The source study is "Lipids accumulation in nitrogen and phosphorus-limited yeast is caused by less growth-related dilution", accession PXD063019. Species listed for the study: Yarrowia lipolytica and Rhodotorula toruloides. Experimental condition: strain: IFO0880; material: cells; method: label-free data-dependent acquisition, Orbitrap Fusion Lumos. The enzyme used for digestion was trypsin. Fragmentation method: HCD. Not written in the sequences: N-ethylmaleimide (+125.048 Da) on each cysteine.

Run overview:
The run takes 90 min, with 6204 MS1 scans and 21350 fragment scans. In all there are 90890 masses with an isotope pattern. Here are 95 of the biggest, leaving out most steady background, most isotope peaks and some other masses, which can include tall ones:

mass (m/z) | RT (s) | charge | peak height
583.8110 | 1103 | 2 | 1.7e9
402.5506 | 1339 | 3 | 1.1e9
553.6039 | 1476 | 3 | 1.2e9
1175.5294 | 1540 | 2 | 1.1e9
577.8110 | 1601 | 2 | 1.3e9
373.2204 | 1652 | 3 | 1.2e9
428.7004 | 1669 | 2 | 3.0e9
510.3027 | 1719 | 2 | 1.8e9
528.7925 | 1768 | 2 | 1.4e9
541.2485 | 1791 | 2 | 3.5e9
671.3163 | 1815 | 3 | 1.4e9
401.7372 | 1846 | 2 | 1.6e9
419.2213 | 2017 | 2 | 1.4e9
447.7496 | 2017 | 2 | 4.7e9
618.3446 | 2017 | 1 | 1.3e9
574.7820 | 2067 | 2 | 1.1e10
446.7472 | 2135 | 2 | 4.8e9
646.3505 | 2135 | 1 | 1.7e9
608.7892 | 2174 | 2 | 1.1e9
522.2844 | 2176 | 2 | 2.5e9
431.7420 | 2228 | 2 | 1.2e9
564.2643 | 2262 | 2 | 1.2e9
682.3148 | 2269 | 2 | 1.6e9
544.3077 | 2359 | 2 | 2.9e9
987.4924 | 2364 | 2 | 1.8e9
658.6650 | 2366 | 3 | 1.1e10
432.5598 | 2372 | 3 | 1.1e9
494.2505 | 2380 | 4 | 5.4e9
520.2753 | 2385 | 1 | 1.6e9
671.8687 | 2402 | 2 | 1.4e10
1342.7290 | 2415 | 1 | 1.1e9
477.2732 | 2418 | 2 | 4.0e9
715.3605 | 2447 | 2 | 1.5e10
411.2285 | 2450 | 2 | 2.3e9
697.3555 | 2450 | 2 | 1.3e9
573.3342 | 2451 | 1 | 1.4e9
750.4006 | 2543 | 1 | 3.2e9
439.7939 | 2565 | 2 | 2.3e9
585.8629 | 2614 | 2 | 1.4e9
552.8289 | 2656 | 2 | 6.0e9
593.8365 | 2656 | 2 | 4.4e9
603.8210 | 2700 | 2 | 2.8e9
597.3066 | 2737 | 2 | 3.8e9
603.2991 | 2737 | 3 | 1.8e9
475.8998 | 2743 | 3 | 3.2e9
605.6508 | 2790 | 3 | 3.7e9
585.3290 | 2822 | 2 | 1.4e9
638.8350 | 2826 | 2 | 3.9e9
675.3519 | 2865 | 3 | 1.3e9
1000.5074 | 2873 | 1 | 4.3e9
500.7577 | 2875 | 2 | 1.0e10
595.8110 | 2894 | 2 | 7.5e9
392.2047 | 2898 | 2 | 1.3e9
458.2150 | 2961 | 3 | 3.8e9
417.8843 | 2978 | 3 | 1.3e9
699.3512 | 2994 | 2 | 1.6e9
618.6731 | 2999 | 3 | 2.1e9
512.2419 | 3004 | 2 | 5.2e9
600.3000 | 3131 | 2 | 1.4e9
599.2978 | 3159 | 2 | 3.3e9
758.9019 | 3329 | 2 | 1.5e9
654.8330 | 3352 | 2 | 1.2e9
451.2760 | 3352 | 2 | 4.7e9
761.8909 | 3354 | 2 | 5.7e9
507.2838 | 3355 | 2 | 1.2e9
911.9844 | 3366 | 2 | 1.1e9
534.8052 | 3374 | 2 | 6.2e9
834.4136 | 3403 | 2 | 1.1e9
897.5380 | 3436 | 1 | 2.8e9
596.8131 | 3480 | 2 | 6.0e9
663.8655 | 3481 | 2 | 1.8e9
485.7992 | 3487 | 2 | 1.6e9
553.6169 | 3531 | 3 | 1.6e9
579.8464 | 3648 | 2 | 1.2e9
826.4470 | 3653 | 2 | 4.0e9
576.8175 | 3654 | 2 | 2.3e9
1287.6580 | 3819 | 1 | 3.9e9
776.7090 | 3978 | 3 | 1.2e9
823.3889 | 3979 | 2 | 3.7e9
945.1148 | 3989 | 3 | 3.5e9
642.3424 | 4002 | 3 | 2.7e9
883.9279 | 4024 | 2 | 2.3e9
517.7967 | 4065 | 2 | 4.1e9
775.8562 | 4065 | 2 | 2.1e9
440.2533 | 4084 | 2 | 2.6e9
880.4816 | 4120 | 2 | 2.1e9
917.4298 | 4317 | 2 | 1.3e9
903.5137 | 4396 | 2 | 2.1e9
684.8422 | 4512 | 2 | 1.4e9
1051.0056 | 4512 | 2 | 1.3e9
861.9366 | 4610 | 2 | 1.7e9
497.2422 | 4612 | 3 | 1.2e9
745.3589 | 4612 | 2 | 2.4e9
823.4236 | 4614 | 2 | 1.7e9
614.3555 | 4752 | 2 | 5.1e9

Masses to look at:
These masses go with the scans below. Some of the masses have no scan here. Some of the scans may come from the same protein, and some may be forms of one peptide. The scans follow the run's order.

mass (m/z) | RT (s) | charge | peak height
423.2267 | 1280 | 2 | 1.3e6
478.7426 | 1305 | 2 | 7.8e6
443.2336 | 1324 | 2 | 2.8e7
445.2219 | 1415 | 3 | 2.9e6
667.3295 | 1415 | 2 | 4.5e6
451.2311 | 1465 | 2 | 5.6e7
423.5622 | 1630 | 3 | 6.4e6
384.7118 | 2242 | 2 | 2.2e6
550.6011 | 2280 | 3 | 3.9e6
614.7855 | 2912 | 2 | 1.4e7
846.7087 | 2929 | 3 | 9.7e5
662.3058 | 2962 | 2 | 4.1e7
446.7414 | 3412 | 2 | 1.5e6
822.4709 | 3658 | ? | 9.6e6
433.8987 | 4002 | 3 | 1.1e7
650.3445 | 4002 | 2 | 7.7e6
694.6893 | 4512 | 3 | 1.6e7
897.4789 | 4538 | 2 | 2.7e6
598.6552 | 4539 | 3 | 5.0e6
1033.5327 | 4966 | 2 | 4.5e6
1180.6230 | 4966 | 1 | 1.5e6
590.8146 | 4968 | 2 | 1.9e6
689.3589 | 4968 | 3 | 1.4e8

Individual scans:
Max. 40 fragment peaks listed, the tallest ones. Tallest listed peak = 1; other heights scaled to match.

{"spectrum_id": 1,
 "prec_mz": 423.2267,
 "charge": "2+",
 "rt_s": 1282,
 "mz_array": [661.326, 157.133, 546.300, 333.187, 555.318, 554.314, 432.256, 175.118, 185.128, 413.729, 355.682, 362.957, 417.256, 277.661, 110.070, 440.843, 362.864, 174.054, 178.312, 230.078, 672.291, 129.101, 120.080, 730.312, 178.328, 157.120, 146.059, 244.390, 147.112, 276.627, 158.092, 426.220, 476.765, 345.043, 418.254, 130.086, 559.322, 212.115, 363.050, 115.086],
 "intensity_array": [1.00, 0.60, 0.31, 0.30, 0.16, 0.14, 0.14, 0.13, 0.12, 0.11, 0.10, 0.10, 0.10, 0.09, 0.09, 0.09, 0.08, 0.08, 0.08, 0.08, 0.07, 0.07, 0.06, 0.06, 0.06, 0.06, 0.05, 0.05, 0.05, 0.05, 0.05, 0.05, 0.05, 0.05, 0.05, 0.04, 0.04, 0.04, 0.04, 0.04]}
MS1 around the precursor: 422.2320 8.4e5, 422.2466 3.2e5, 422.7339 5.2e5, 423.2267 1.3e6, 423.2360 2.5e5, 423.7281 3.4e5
Likeliest peptide: ALDNVSAR - very strong
From: Ubiquitin-activating enzyme E1 1 (FGENESH: predicted gene_2.686, A0A0K3CEN8)
Marked peaks:
661.326 y6
157.133 a2
546.300 y5
333.187 y3
432.256 y4
175.118 y1
185.128 b2
230.078 int(DN)
158.092 y1-17

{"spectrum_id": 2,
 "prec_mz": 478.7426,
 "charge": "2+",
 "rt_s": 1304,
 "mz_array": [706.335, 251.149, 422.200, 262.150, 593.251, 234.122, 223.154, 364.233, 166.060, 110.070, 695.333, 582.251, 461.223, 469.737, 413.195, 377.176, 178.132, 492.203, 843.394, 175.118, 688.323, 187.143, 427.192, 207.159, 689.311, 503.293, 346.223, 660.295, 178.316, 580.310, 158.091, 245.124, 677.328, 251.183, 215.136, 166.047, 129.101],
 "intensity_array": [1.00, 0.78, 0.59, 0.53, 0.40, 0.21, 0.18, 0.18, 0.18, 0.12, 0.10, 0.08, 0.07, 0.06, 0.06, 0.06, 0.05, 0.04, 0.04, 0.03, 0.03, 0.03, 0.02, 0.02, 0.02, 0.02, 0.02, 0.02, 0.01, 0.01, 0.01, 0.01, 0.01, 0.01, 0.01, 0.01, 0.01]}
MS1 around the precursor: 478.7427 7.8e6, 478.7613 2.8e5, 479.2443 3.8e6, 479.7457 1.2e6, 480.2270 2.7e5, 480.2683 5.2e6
Likeliest peptide: LHLTDDSR - very strong
From: Pumilio homology domain family member 3 (RHTO0S_06e08790g, A0A061AXU9)
Marked peaks:
706.335 y6
251.149 b2
422.200 y7(2+)
262.150 y2
593.251 y5
223.154 a2
364.233 b3
110.070 imm. H
695.333 b6
469.737 precursor-18(2+)
413.195 y7-18(2+)
377.176 y3
492.203 y4
843.394 y7
175.118 y1
688.323 y6-18
187.143 int(LT-28)
689.311 y6-17
346.223 b3-18
580.310 b5
158.091 y1-17
245.124 y2-17
677.328 b6-18
215.136 int(LT)

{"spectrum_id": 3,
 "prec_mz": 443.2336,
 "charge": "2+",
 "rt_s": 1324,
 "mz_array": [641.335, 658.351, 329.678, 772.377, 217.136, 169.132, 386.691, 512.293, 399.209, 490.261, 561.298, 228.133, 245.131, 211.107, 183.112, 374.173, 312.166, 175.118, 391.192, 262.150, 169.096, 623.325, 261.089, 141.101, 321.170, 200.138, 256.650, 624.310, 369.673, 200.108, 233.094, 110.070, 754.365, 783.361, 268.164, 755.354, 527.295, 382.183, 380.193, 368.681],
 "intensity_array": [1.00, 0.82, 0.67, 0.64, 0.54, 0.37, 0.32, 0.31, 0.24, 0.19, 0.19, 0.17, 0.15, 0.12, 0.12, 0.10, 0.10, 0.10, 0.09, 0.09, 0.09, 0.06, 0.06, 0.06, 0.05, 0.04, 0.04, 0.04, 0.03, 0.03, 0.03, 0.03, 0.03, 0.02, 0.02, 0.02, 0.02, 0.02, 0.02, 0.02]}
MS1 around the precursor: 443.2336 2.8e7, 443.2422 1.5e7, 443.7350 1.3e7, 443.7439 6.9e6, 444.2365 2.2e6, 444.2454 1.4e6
Likeliest peptide: IMEIHSR - very strong
From: 26S proteasome regulatory subunit 6A (RHTO0S_34e00474g, A0A061BK70)
Marked peaks:
641.335 y5
772.377 y6
217.136 a2
386.691 y6(2+)
512.293 y4
399.209 y3
245.131 b2
374.173 b3
312.166 y5-18(2+)
175.118 y1
262.150 y2
623.325 y5-18
261.089 int(ME)
321.170 y5(2+)
256.650 y4(2+)
624.310 b5
233.094 int(ME-28)
110.070 imm. H
754.365 y6-18
755.354 y6-17
382.183 y3-17
380.193 int(EIH)
Another precursor seems to contribute: LNPAVSER, 2+, precursor 443.24. Ions: b2 228.133, y3 391.192, y4 490.261, y5 561.298, y6 658.351

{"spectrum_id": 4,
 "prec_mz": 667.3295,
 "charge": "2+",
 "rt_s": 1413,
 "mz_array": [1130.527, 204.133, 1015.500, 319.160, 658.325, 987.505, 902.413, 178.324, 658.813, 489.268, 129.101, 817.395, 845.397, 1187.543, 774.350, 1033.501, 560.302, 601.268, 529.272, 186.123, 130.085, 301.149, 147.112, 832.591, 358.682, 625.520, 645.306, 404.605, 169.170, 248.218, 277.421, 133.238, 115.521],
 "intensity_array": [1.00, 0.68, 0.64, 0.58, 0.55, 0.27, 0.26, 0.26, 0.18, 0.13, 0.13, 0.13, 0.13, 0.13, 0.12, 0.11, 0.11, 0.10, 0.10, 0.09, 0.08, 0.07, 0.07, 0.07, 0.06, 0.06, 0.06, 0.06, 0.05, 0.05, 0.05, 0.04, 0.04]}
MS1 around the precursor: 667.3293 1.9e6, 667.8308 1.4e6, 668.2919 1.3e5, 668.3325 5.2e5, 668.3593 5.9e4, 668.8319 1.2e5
Likeliest peptide: RAATEMNAGLDGK - very strong
From: Ubiquitin-activating enzyme E1 1 (FGENESH: predicted gene_2.686, A0A0K3CEN8)
Marked peaks:
1130.527 b11
204.133 y2
1015.500 b10
319.160 y3
658.325 precursor-18(2+)
987.505 a10
902.413 b9
658.813 precursor-17(2+)
489.268 y5
129.101 y1-18
817.395 a8
845.397 b8
1187.543 b12
774.350 b7
560.302 y6
529.272 b5
186.123 y2-18
130.085 y1-17
301.149 y3-18
147.112 y1

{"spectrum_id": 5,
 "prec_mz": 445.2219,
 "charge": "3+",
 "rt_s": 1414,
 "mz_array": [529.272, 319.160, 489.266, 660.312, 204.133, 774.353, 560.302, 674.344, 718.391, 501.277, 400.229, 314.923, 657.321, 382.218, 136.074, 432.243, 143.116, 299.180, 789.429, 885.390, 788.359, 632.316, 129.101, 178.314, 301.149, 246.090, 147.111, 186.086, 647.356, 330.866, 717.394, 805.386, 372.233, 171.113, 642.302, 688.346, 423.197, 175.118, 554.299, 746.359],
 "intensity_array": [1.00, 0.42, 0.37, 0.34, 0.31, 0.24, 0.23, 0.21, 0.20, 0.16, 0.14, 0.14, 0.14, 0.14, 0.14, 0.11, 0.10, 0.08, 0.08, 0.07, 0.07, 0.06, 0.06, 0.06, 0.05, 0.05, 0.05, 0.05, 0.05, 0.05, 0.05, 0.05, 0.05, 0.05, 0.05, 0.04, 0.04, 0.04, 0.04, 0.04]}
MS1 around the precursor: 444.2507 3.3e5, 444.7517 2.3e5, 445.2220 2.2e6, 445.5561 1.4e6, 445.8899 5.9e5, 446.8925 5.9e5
The same neutral mass as scan 4, at another charge and at about the same time. Recurring here: that scan's b5, b7, y1, y2, y3, y5 and y6.
Likeliest peptide: RAATEMNAGLDGK - very strong
From: Ubiquitin-activating enzyme E1 1 (FGENESH: predicted gene_2.686, A0A0K3CEN8)
Marked peaks:
529.272 b5
319.160 y3
489.266 y5
660.312 b6
204.133 y2
774.353 b7
560.302 y6
674.344 y7
501.277 a5
400.229 b4
657.321 y7-17
382.218 b4-18
432.243 y4
143.116 int(GL-28)
299.180 b3
885.390 b9-17
788.359 y8-17
632.316 a6
129.101 y1-18
301.149 y3-18
246.090 int(MN)
147.111 y1
186.086 int(NA)
805.386 y8
372.233 a4
171.113 int(GL)
642.302 b6-18
423.197 b8(2+)
746.359 a7

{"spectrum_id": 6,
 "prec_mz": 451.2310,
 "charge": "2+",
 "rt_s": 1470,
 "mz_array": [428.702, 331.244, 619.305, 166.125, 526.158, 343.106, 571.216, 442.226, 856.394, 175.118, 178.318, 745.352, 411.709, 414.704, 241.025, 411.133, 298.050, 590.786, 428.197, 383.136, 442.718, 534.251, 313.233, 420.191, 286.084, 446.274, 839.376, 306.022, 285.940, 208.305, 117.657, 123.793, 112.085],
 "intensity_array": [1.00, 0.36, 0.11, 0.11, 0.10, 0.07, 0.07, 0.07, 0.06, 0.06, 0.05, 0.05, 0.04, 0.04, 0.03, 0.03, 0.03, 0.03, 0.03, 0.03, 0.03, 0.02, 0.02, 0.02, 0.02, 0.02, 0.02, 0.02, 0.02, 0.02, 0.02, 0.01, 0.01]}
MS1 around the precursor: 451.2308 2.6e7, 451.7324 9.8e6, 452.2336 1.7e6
Likeliest peptide: none found

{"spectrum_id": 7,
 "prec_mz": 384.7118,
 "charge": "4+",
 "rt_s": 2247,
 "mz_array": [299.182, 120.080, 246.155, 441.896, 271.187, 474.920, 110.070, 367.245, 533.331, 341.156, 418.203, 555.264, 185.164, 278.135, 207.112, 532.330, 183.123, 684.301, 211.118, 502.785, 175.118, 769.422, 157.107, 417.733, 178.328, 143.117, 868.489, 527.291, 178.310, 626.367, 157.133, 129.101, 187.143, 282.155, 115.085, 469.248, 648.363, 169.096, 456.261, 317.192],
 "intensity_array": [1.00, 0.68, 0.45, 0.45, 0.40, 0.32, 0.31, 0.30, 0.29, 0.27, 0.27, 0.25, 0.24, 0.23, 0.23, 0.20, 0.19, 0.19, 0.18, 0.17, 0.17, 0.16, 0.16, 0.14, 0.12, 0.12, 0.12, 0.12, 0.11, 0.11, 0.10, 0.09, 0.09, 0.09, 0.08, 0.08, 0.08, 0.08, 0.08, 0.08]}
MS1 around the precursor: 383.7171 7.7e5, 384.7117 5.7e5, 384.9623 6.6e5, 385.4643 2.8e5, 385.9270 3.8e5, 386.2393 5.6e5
Likeliest peptide: unknown

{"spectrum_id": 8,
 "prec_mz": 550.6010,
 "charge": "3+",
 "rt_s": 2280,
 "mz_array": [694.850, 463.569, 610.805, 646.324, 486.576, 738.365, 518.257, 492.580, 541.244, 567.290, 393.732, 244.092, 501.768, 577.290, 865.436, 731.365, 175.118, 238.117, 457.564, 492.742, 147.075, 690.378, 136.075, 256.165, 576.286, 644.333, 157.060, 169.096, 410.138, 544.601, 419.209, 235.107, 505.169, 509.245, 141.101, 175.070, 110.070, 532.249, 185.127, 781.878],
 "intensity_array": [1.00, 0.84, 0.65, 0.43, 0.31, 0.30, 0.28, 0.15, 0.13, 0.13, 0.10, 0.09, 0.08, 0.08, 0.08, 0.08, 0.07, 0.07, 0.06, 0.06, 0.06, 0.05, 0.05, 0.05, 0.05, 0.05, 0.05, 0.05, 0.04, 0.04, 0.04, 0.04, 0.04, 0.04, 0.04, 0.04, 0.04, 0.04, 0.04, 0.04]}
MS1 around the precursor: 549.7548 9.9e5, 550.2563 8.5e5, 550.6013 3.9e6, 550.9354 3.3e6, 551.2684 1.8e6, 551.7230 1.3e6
Likeliest peptide: SSSPASMTDSLRAPSR - very strong
From: Pumilio homology domain family member 3 (RHTO0S_06e08790g, A0A061AXU9)
Marked peaks:
694.850 y13(2+)
463.569 y13(3+)
610.805 y11(2+)
646.324 y12(2+)
738.365 y14(2+)
492.580 y14(3+)
567.290 y10(2+)
393.732 y7(2+)
244.092 b3-18
501.768 y9(2+)
175.118 y1
147.075 a2
157.060 b2-18
169.096 int(PA)
544.601 precursor-18(3+)
141.101 int(PA-28)
175.070 b2
781.878 y15(2+)

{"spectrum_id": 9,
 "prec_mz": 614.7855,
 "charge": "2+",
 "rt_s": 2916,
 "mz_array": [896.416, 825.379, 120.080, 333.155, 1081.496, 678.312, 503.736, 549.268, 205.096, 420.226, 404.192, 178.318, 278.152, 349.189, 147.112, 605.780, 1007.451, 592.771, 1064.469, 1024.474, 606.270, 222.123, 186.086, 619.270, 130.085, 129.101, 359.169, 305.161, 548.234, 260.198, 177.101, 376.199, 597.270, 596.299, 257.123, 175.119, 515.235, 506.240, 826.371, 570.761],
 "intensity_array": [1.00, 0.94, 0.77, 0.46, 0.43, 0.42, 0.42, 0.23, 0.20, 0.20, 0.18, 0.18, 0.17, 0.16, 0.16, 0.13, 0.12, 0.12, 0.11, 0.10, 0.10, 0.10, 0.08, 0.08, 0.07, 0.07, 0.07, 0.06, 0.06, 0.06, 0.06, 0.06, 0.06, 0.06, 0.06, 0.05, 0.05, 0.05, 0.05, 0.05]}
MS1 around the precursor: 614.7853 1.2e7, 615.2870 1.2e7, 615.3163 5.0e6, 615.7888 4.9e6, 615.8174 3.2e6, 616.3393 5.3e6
Likeliest peptide: FGQAFEEAAMK - very strong
From: Cell division control protein Cdc45 (Rt10032_c06g2658, A0A511KE37)
Marked peaks:
896.416 y8
825.379 y7
120.080 imm. F
333.155 b3
1081.496 y10
678.312 y6
503.736 y9-18(2+)
549.268 y5
205.096 b2
420.226 y4
404.192 b4
278.152 y2
349.189 y3
147.112 y1
605.780 precursor-18(2+)
1007.451 y9-17
1024.474 y9
606.270 precursor-17(2+)
186.086 int(GQ)
130.085 y1-17
129.101 y1-18
305.161 a3
177.101 a2
376.199 a4
257.123 int(GQA)

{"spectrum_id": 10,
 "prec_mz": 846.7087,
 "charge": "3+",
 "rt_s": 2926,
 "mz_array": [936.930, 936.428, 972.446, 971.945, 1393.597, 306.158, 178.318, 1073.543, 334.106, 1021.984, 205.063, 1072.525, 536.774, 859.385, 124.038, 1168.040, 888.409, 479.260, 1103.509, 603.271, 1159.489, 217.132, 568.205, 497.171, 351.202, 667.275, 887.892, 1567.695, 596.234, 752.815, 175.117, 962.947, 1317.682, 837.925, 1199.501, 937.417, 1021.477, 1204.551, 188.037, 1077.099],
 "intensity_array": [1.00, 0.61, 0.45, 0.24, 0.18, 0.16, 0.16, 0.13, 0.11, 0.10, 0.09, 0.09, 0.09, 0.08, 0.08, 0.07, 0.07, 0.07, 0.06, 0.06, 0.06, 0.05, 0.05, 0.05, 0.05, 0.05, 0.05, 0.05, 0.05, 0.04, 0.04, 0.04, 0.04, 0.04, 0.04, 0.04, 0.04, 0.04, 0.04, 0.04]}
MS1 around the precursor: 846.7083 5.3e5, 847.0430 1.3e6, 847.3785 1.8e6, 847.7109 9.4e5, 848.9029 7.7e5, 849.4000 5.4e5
Likeliest peptide: GM(ox)EYVAPGPVQPHGYGSGYGPDMR - strong
From: Pumilio homology domain family member 3 (RHTO0S_06e08790g, A0A061AXU9)
Marked peaks:
936.930 y18(2+)+i
936.428 y18(2+)
972.446 y19(2+)+i
971.945 y19(2+)
1393.597 y13
306.158 y2
334.106 b3
205.063 b2
859.385 y16(2+)
479.260 int(PGPVQ)
1159.489 y11
497.171 b4
351.202 int(PGPV)
667.275 b6
887.892 y17(2+)
596.234 b5
752.815 y14-17(2+)
175.117 y1
962.947 y19-18(2+)
1021.477 y20(2+)

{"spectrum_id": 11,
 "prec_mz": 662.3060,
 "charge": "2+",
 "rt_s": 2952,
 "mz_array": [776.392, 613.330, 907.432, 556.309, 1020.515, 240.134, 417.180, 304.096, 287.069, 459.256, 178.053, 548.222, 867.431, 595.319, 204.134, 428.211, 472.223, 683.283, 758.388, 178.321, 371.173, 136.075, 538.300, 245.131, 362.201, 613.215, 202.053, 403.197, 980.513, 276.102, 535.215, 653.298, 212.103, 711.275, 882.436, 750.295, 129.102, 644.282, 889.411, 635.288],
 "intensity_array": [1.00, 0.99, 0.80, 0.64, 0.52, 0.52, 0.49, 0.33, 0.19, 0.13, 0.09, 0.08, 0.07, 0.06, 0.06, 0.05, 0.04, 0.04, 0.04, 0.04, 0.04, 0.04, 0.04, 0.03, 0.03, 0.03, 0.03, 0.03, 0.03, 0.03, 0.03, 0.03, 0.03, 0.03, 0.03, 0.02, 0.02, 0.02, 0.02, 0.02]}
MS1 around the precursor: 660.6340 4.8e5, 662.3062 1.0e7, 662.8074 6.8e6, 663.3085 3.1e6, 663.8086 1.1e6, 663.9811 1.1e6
Likeliest peptide: GCLM(ox)YGPPGTGK picked at isotope +2 - strong
From: 26S proteasome regulatory subunit 6A (RHTO0S_34e00474g, A0A061BK70)
Marked peaks:
776.392 y8
613.330 y7
556.309 y6
459.256 y5
595.319 y7-18
204.134 y2
758.388 y8-18
371.173 a3
136.075 imm. Y
538.300 y6-18
362.201 y4
129.102 y1-18

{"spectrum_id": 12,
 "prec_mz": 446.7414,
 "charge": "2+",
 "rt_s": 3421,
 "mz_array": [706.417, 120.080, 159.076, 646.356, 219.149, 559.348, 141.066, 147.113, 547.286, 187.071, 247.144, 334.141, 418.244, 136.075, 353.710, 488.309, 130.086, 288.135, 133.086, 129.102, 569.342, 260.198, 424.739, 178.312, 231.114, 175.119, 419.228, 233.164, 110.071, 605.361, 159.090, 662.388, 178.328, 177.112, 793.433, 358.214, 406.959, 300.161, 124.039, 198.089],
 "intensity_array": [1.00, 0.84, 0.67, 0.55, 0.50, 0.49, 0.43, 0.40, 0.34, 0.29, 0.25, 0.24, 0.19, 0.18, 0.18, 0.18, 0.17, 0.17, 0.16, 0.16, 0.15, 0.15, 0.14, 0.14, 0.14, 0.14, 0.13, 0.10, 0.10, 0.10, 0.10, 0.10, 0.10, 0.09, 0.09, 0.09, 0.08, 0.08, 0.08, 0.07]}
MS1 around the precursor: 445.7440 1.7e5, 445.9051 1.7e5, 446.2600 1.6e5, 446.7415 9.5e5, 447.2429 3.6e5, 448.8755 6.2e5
Likeliest peptide: GEFADLIK - moderate
From: a variant or close relative of ABC efflux transporter (Rt10032_c12g4917, A0A511KKJ5), if the peptide is right
Marked peaks:
706.417 y6
120.080 imm. F
159.076 a2
559.348 y5
147.113 y1
187.071 b2
334.141 b3
353.710 y6(2+)
488.309 y4
130.086 y1-17
129.102 y1-18
260.198 y2

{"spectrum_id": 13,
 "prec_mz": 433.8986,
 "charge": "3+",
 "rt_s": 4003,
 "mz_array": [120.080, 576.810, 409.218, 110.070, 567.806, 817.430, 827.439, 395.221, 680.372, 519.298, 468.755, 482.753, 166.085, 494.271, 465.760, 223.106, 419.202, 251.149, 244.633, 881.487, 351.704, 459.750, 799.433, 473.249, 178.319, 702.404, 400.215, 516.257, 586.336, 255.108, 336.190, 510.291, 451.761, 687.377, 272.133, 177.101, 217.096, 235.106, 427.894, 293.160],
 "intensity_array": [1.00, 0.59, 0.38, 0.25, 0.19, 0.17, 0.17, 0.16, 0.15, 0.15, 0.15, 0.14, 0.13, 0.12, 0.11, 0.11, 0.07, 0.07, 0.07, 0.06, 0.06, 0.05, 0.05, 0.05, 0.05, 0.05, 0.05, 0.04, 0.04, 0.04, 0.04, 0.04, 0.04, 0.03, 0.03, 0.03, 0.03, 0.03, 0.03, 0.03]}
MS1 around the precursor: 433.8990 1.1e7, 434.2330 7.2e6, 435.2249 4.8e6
Likeliest peptide: FDRPPTLHIGF - very strong
From: Ubiquitin-activating enzyme E1 1 (FGENESH: predicted gene_2.686, A0A0K3CEN8)
Marked peaks:
120.080 imm. F
576.810 y10(2+)
110.070 imm. H
567.806 b10(2+)
827.439 b7
519.298 y9(2+)
482.753 b8(2+)
166.085 y1
223.106 y2
419.202 b3
251.149 int(LH)
881.487 y8
473.249 y4
516.257 b4
586.336 y5
336.190 y3
510.291 y9-18(2+)
687.377 y6
272.133 int(DR)
235.106 a2
427.894 precursor-18(3+)

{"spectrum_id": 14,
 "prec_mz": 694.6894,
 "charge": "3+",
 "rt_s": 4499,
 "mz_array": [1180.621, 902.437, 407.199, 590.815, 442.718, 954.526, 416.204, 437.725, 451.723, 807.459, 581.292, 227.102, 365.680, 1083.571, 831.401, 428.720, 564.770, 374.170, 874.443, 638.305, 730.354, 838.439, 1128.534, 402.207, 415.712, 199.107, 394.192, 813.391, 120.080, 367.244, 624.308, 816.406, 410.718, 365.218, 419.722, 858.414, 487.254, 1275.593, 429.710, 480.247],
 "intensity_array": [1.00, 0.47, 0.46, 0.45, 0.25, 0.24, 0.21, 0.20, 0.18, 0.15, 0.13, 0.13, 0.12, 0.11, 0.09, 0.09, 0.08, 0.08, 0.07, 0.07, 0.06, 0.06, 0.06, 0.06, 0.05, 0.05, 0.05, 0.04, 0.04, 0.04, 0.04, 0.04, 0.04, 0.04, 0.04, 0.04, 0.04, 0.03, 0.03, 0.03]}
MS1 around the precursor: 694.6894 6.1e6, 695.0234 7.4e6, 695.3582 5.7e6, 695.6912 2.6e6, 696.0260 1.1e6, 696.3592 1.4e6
Likeliest peptide: PLRESM(ox)TAPEFLITDFAK - very strong
From: Ubiquitin-activating enzyme E1 1 (FGENESH: predicted gene_2.686, A0A0K3CEN8)
Marked peaks:
1180.621 y10
902.437 b8
407.199 b7-18(2+)
590.815 y10(2+)
442.718 b8-18(2+)
954.526 y8
416.204 b7(2+)
451.723 b8(2+)
807.459 y7
581.292 y5
227.102 int(PE)
365.680 b6(2+)
1083.571 y9
831.401 b7
564.770 b10(2+)
374.170 int(PEF)
874.443 a8
638.305 b11(2+)
730.354 b6
838.439 b8-64
1128.534 b10
199.107 int(PE-28)
813.391 b7-18
120.080 imm. F
367.244 b3
365.218 y3
858.414 y15(2+)
487.254 int(PEFL)
1275.593 b11
480.247 y4

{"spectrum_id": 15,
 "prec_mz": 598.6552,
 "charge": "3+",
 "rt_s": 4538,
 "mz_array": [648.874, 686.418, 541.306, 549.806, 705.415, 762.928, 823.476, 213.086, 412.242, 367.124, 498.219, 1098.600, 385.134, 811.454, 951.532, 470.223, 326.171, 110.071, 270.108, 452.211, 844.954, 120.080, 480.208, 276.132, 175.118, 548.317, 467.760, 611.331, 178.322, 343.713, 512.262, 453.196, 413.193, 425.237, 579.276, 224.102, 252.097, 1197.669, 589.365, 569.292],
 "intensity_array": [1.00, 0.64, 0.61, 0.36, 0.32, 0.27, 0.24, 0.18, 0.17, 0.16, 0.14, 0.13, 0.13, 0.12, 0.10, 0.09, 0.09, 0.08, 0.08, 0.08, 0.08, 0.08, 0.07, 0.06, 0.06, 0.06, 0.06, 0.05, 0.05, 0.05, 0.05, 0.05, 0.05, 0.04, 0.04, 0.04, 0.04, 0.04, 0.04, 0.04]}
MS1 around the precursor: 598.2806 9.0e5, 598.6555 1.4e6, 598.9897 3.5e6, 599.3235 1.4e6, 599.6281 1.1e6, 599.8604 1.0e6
Likeliest peptide: DGPDLVVFQHPSTLLR - very strong
From: Cell division control protein Cdc45 (Rt10032_c06g2658, A0A511KE37)
Marked peaks:
648.874 y11(2+)
686.418 y6
541.306 y14(3+)
549.806 y9(2+)
705.415 y12(2+)
762.928 y13(2+)
823.476 y7
213.086 int(PD)
412.242 y7(2+)
367.124 b4-18
498.219 b5
1098.600 y9
385.134 b4
811.454 y14(2+)
951.532 y8
470.223 a5
326.171 int(PDL)
110.071 imm. H
270.108 b3
120.080 imm. F
480.208 b5-18
276.132 int(FQ)
175.118 y1
467.760 y8-17(2+)
343.713 y6(2+)
512.262 int(VFQH)
413.193 int(FQH)
425.237 int(PDLV)
579.276 b6-18
252.097 b3-18
1197.669 y10
589.365 y5

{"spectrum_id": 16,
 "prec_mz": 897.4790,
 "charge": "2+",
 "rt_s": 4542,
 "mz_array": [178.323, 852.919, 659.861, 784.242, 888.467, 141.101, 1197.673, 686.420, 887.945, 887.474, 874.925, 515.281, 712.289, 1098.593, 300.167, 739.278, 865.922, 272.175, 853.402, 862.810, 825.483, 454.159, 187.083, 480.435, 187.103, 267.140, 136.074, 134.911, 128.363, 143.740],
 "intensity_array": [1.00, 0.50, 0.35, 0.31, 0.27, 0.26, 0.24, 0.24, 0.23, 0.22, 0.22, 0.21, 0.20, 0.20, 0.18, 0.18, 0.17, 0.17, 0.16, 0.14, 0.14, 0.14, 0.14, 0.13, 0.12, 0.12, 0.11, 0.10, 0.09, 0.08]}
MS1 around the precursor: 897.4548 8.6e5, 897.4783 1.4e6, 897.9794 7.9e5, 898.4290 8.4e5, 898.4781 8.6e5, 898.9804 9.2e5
The same neutral mass as scan 15, in a different charge state and at about the same time. The peaks in common include scan 15's y6, y9 and y10.
Likeliest peptide: DGPDLVVFQHPSTLLR - weak
From: Cell division control protein Cdc45 (Rt10032_c06g2658, A0A511KE37), if the peptide is right
Marked peaks:
888.467 precursor-18(2+)
1197.673 y10
686.420 y6
1098.593 y9

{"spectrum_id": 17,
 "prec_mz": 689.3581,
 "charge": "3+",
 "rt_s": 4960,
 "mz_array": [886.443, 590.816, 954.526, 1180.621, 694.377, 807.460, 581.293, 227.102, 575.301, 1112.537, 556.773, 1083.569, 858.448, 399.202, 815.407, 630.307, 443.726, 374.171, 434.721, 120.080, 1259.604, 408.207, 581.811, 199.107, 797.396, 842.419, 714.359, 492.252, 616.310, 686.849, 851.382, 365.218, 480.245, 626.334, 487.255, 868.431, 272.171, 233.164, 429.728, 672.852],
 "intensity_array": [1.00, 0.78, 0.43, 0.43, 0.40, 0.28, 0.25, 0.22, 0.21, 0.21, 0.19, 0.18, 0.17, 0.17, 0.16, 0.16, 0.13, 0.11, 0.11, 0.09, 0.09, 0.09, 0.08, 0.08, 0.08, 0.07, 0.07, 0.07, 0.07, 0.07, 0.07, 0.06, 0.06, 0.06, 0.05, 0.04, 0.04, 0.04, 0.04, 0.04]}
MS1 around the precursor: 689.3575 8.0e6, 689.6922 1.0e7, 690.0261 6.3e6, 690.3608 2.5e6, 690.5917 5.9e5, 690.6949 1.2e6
Relative to scan 14, the neutral mass is about 15.99 Da lighter. Recurring here: that scan's y3, y4, y5, y7, y8, y9, y10 and y10(2+). Shifted by that mass, divided by the ion's charge: that scan's b6 to 714.359, b7 to 815.407, b7(2+) to 408.207, b8 to 886.443, b8(2+) to 443.726.
Likeliest peptide: PLRESMTAPEFLITDFAK - very strong
From: Ubiquitin-activating enzyme E1 1 (FGENESH: predicted gene_2.686, A0A0K3CEN8)
Marked peaks:
886.443 b8
590.816 y10(2+)
954.526 y8
1180.621 y10
694.377 y6
807.460 y7
581.293 y5
227.102 int(PE)
1112.537 b10
556.773 b10(2+)
1083.569 y9
858.448 a8
399.202 b7-18(2+)
815.407 b7
630.307 b11(2+)
443.726 b8(2+)
374.171 int(PEF)
434.721 b8-18(2+)
120.080 imm. F
1259.604 b11
408.207 b7(2+)
581.811 y10-18(2+)
199.107 int(PE-28)
797.396 b7-18
842.419 b15-18(2+)
714.359 b6
492.252 b9(2+)
686.849 b12(2+)
365.218 y3
480.245 y4
626.334 y11(2+)
487.255 int(PEFL)
868.431 b8-18

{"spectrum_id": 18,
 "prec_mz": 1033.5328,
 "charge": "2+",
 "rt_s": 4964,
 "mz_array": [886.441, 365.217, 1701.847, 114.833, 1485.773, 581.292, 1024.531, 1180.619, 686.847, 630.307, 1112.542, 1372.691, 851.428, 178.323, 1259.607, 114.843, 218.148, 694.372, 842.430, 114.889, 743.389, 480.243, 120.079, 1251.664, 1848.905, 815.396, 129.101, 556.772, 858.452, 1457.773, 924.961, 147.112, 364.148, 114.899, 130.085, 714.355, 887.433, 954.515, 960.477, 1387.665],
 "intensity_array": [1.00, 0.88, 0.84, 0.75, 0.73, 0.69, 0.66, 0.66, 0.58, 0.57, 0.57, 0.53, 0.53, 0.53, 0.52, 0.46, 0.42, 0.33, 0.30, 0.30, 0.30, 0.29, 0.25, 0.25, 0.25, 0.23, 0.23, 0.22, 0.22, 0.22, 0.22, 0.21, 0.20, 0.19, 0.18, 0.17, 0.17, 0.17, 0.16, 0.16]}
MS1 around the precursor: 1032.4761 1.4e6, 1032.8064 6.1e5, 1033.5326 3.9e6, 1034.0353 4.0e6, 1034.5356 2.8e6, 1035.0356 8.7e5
Same neutral mass as scan 17, at another charge and at about the same time. The peaks in common include scan 17's b11(2+), b12(2+), y3, y4, y5, y6, y8 and y10.
Likeliest peptide: PLRESMTAPEFLITDFAK - very strong
From: Ubiquitin-activating enzyme E1 1 (FGENESH: predicted gene_2.686, A0A0K3CEN8)
Marked peaks:
886.441 b8
365.217 y3
1701.847 b15
1485.773 b13
581.292 y5
1024.531 precursor-18(2+)
1180.619 y10
686.847 b12(2+)
630.307 b11(2+)
1112.542 b10
1372.691 b12
851.428 b15(2+)
1259.607 b11
218.148 y2
694.372 y6
842.430 b15-18(2+)
743.389 b13(2+)
480.243 y4
120.079 imm. F
1251.664 y11
1848.905 b16
815.396 b7
129.101 y1-18
556.772 b10(2+)
858.452 a8
1457.773 a13
924.961 b16(2+)
147.112 y1
364.148 int(TDF)
130.085 y1-17
714.355 b6
954.515 y8
960.477 b17(2+)

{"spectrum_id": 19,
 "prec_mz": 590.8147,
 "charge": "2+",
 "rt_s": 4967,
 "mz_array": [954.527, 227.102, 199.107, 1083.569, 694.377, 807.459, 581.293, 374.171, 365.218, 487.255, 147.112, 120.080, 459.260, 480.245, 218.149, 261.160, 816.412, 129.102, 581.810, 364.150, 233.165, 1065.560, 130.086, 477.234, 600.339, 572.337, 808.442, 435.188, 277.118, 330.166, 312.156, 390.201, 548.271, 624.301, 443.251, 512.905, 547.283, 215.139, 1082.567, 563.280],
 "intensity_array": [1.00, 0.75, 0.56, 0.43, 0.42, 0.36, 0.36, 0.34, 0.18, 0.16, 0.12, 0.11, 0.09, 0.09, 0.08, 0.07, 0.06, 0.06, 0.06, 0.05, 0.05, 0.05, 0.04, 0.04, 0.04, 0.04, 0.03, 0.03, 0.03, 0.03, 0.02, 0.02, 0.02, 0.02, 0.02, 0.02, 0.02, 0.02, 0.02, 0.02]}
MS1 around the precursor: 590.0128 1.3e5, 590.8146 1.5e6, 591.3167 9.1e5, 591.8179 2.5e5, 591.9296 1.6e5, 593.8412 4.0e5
Relative to scan 18, the neutral mass is about 885.44 Da lighter. The peaks in common include that scan's y1, y2, y3, y4, y5, y6 and y8. Shifted by that mass: that scan's b10 to 227.102 (b2 here), b11 to 374.171 (b3 here), b12 to 487.255 (b4 here), b13 to 600.339 (b5 here), b15 to 816.412 (b7 here).
Likeliest peptide: PEFLITDFAK - very strong
From: Ubiquitin-activating enzyme E1 1 (FGENESH: predicted gene_2.686, A0A0K3CEN8)
Marked peaks:
954.527 y8
227.102 b2
199.107 a2
1083.569 y9
694.377 y6
807.459 y7
581.293 y5
374.171 b3
365.218 y3
487.255 b4
147.112 y1
120.080 imm. F
459.260 a4
480.245 y4
218.149 y2
261.160 int(FL)
816.412 b7
129.102 y1-18
581.810 precursor-18(2+)
364.150 int(TDF)
233.165 int(FL-28)
1065.560 y9-18
130.086 y1-17
477.234 int(ITDF)
600.339 b5
435.188 int(TDFA)
277.118 int(EF)
330.166 int(ITD)
312.156 int(ITD-18)
390.201 int(EFL)
443.251 int(LITD)
215.139 int(IT)
563.280 y5-18

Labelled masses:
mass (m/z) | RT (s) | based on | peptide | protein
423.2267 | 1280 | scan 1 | ALDNVSAR | Ubiquitin-activating enzyme E1 1 (A0A0K3CEN8)
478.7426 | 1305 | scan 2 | LHLTDDSR | Pumilio homology domain family member 3 (A0A061AXU9)
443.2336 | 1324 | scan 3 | IMEIHSR | 26S proteasome regulatory subunit 6A (A0A061BK70)
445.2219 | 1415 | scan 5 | RAATEMNAGLDGK | Ubiquitin-activating enzyme E1 1 (A0A0K3CEN8)
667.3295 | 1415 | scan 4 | RAATEMNAGLDGK | Ubiquitin-activating enzyme E1 1 (A0A0K3CEN8)
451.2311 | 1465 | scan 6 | unlabelled | -
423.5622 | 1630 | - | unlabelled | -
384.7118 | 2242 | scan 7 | unlabelled | -
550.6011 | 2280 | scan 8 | SSSPASMTDSLRAPSR | Pumilio homology domain family member 3 (A0A061AXU9)
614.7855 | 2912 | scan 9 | FGQAFEEAAMK | Cell division control protein Cdc45 (A0A511KE37)
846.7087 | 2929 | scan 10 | GM(ox)EYVAPGPVQPHGYGSGYGPDMR | Pumilio homology domain family member 3 (A0A061AXU9)
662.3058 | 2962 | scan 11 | GCLM(ox)YGPPGTGK picked at isotope +2 | 26S proteasome regulatory subunit 6A (A0A061BK70)
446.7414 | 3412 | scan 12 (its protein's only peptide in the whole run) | GEFADLIK (uncertain) | a variant or close relative of ABC efflux transporter (A0A511KKJ5), if the peptide is right (rests on one peptide)
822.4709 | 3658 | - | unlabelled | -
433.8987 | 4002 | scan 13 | FDRPPTLHIGF | Ubiquitin-activating enzyme E1 1 (A0A0K3CEN8)
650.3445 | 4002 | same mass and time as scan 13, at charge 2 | FDRPPTLHIGF | Ubiquitin-activating enzyme E1 1 (A0A0K3CEN8)
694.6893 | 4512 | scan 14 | PLRESM(ox)TAPEFLITDFAK | Ubiquitin-activating enzyme E1 1 (A0A0K3CEN8)
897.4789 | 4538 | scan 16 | DGPDLVVFQHPSTLLR (uncertain) | Cell division control protein Cdc45 (A0A511KE37), if the peptide is right
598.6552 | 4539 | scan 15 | DGPDLVVFQHPSTLLR | Cell division control protein Cdc45 (A0A511KE37)
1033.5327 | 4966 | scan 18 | PLRESMTAPEFLITDFAK | Ubiquitin-activating enzyme E1 1 (A0A0K3CEN8)
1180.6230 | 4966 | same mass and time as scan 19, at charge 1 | PEFLITDFAK | Ubiquitin-activating enzyme E1 1 (A0A0K3CEN8)
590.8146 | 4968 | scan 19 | PEFLITDFAK | Ubiquitin-activating enzyme E1 1 (A0A0K3CEN8)
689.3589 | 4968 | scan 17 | PLRESMTAPEFLITDFAK | Ubiquitin-activating enzyme E1 1 (A0A0K3CEN8)

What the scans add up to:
- Scans 1, 4, 5, 13, 14, 17, 18 and 19: 5 peptides of Ubiquitin-activating enzyme E1 1 (FGENESH: predicted gene_2.686, A0A0K3CEN8). These scans cover residues 271-299, 497-509 and 539-546 of its 1023 residues.
- Scans 2, 8 and 10: 3 peptides of Pumilio homology domain family member 3 (RHTO0S_06e08790g, A0A061AXU9). These scans cover residues 150-157, 189-204 and 544-567 of its 949 residues.
- Scans 3 and 11: 2 peptides of 26S proteasome regulatory subunit 6A (RHTO0S_34e00474g, A0A061BK70). These scans cover residues 245-256 and 388-394 of its 462 residues.
- Scans 9 and 15: 2 peptides of Cell division control protein Cdc45 (Rt10032_c06g2658, A0A511KE37). These scans cover residues 620-635 and 695-705 of its 737 residues. Scan 16 may belong here too.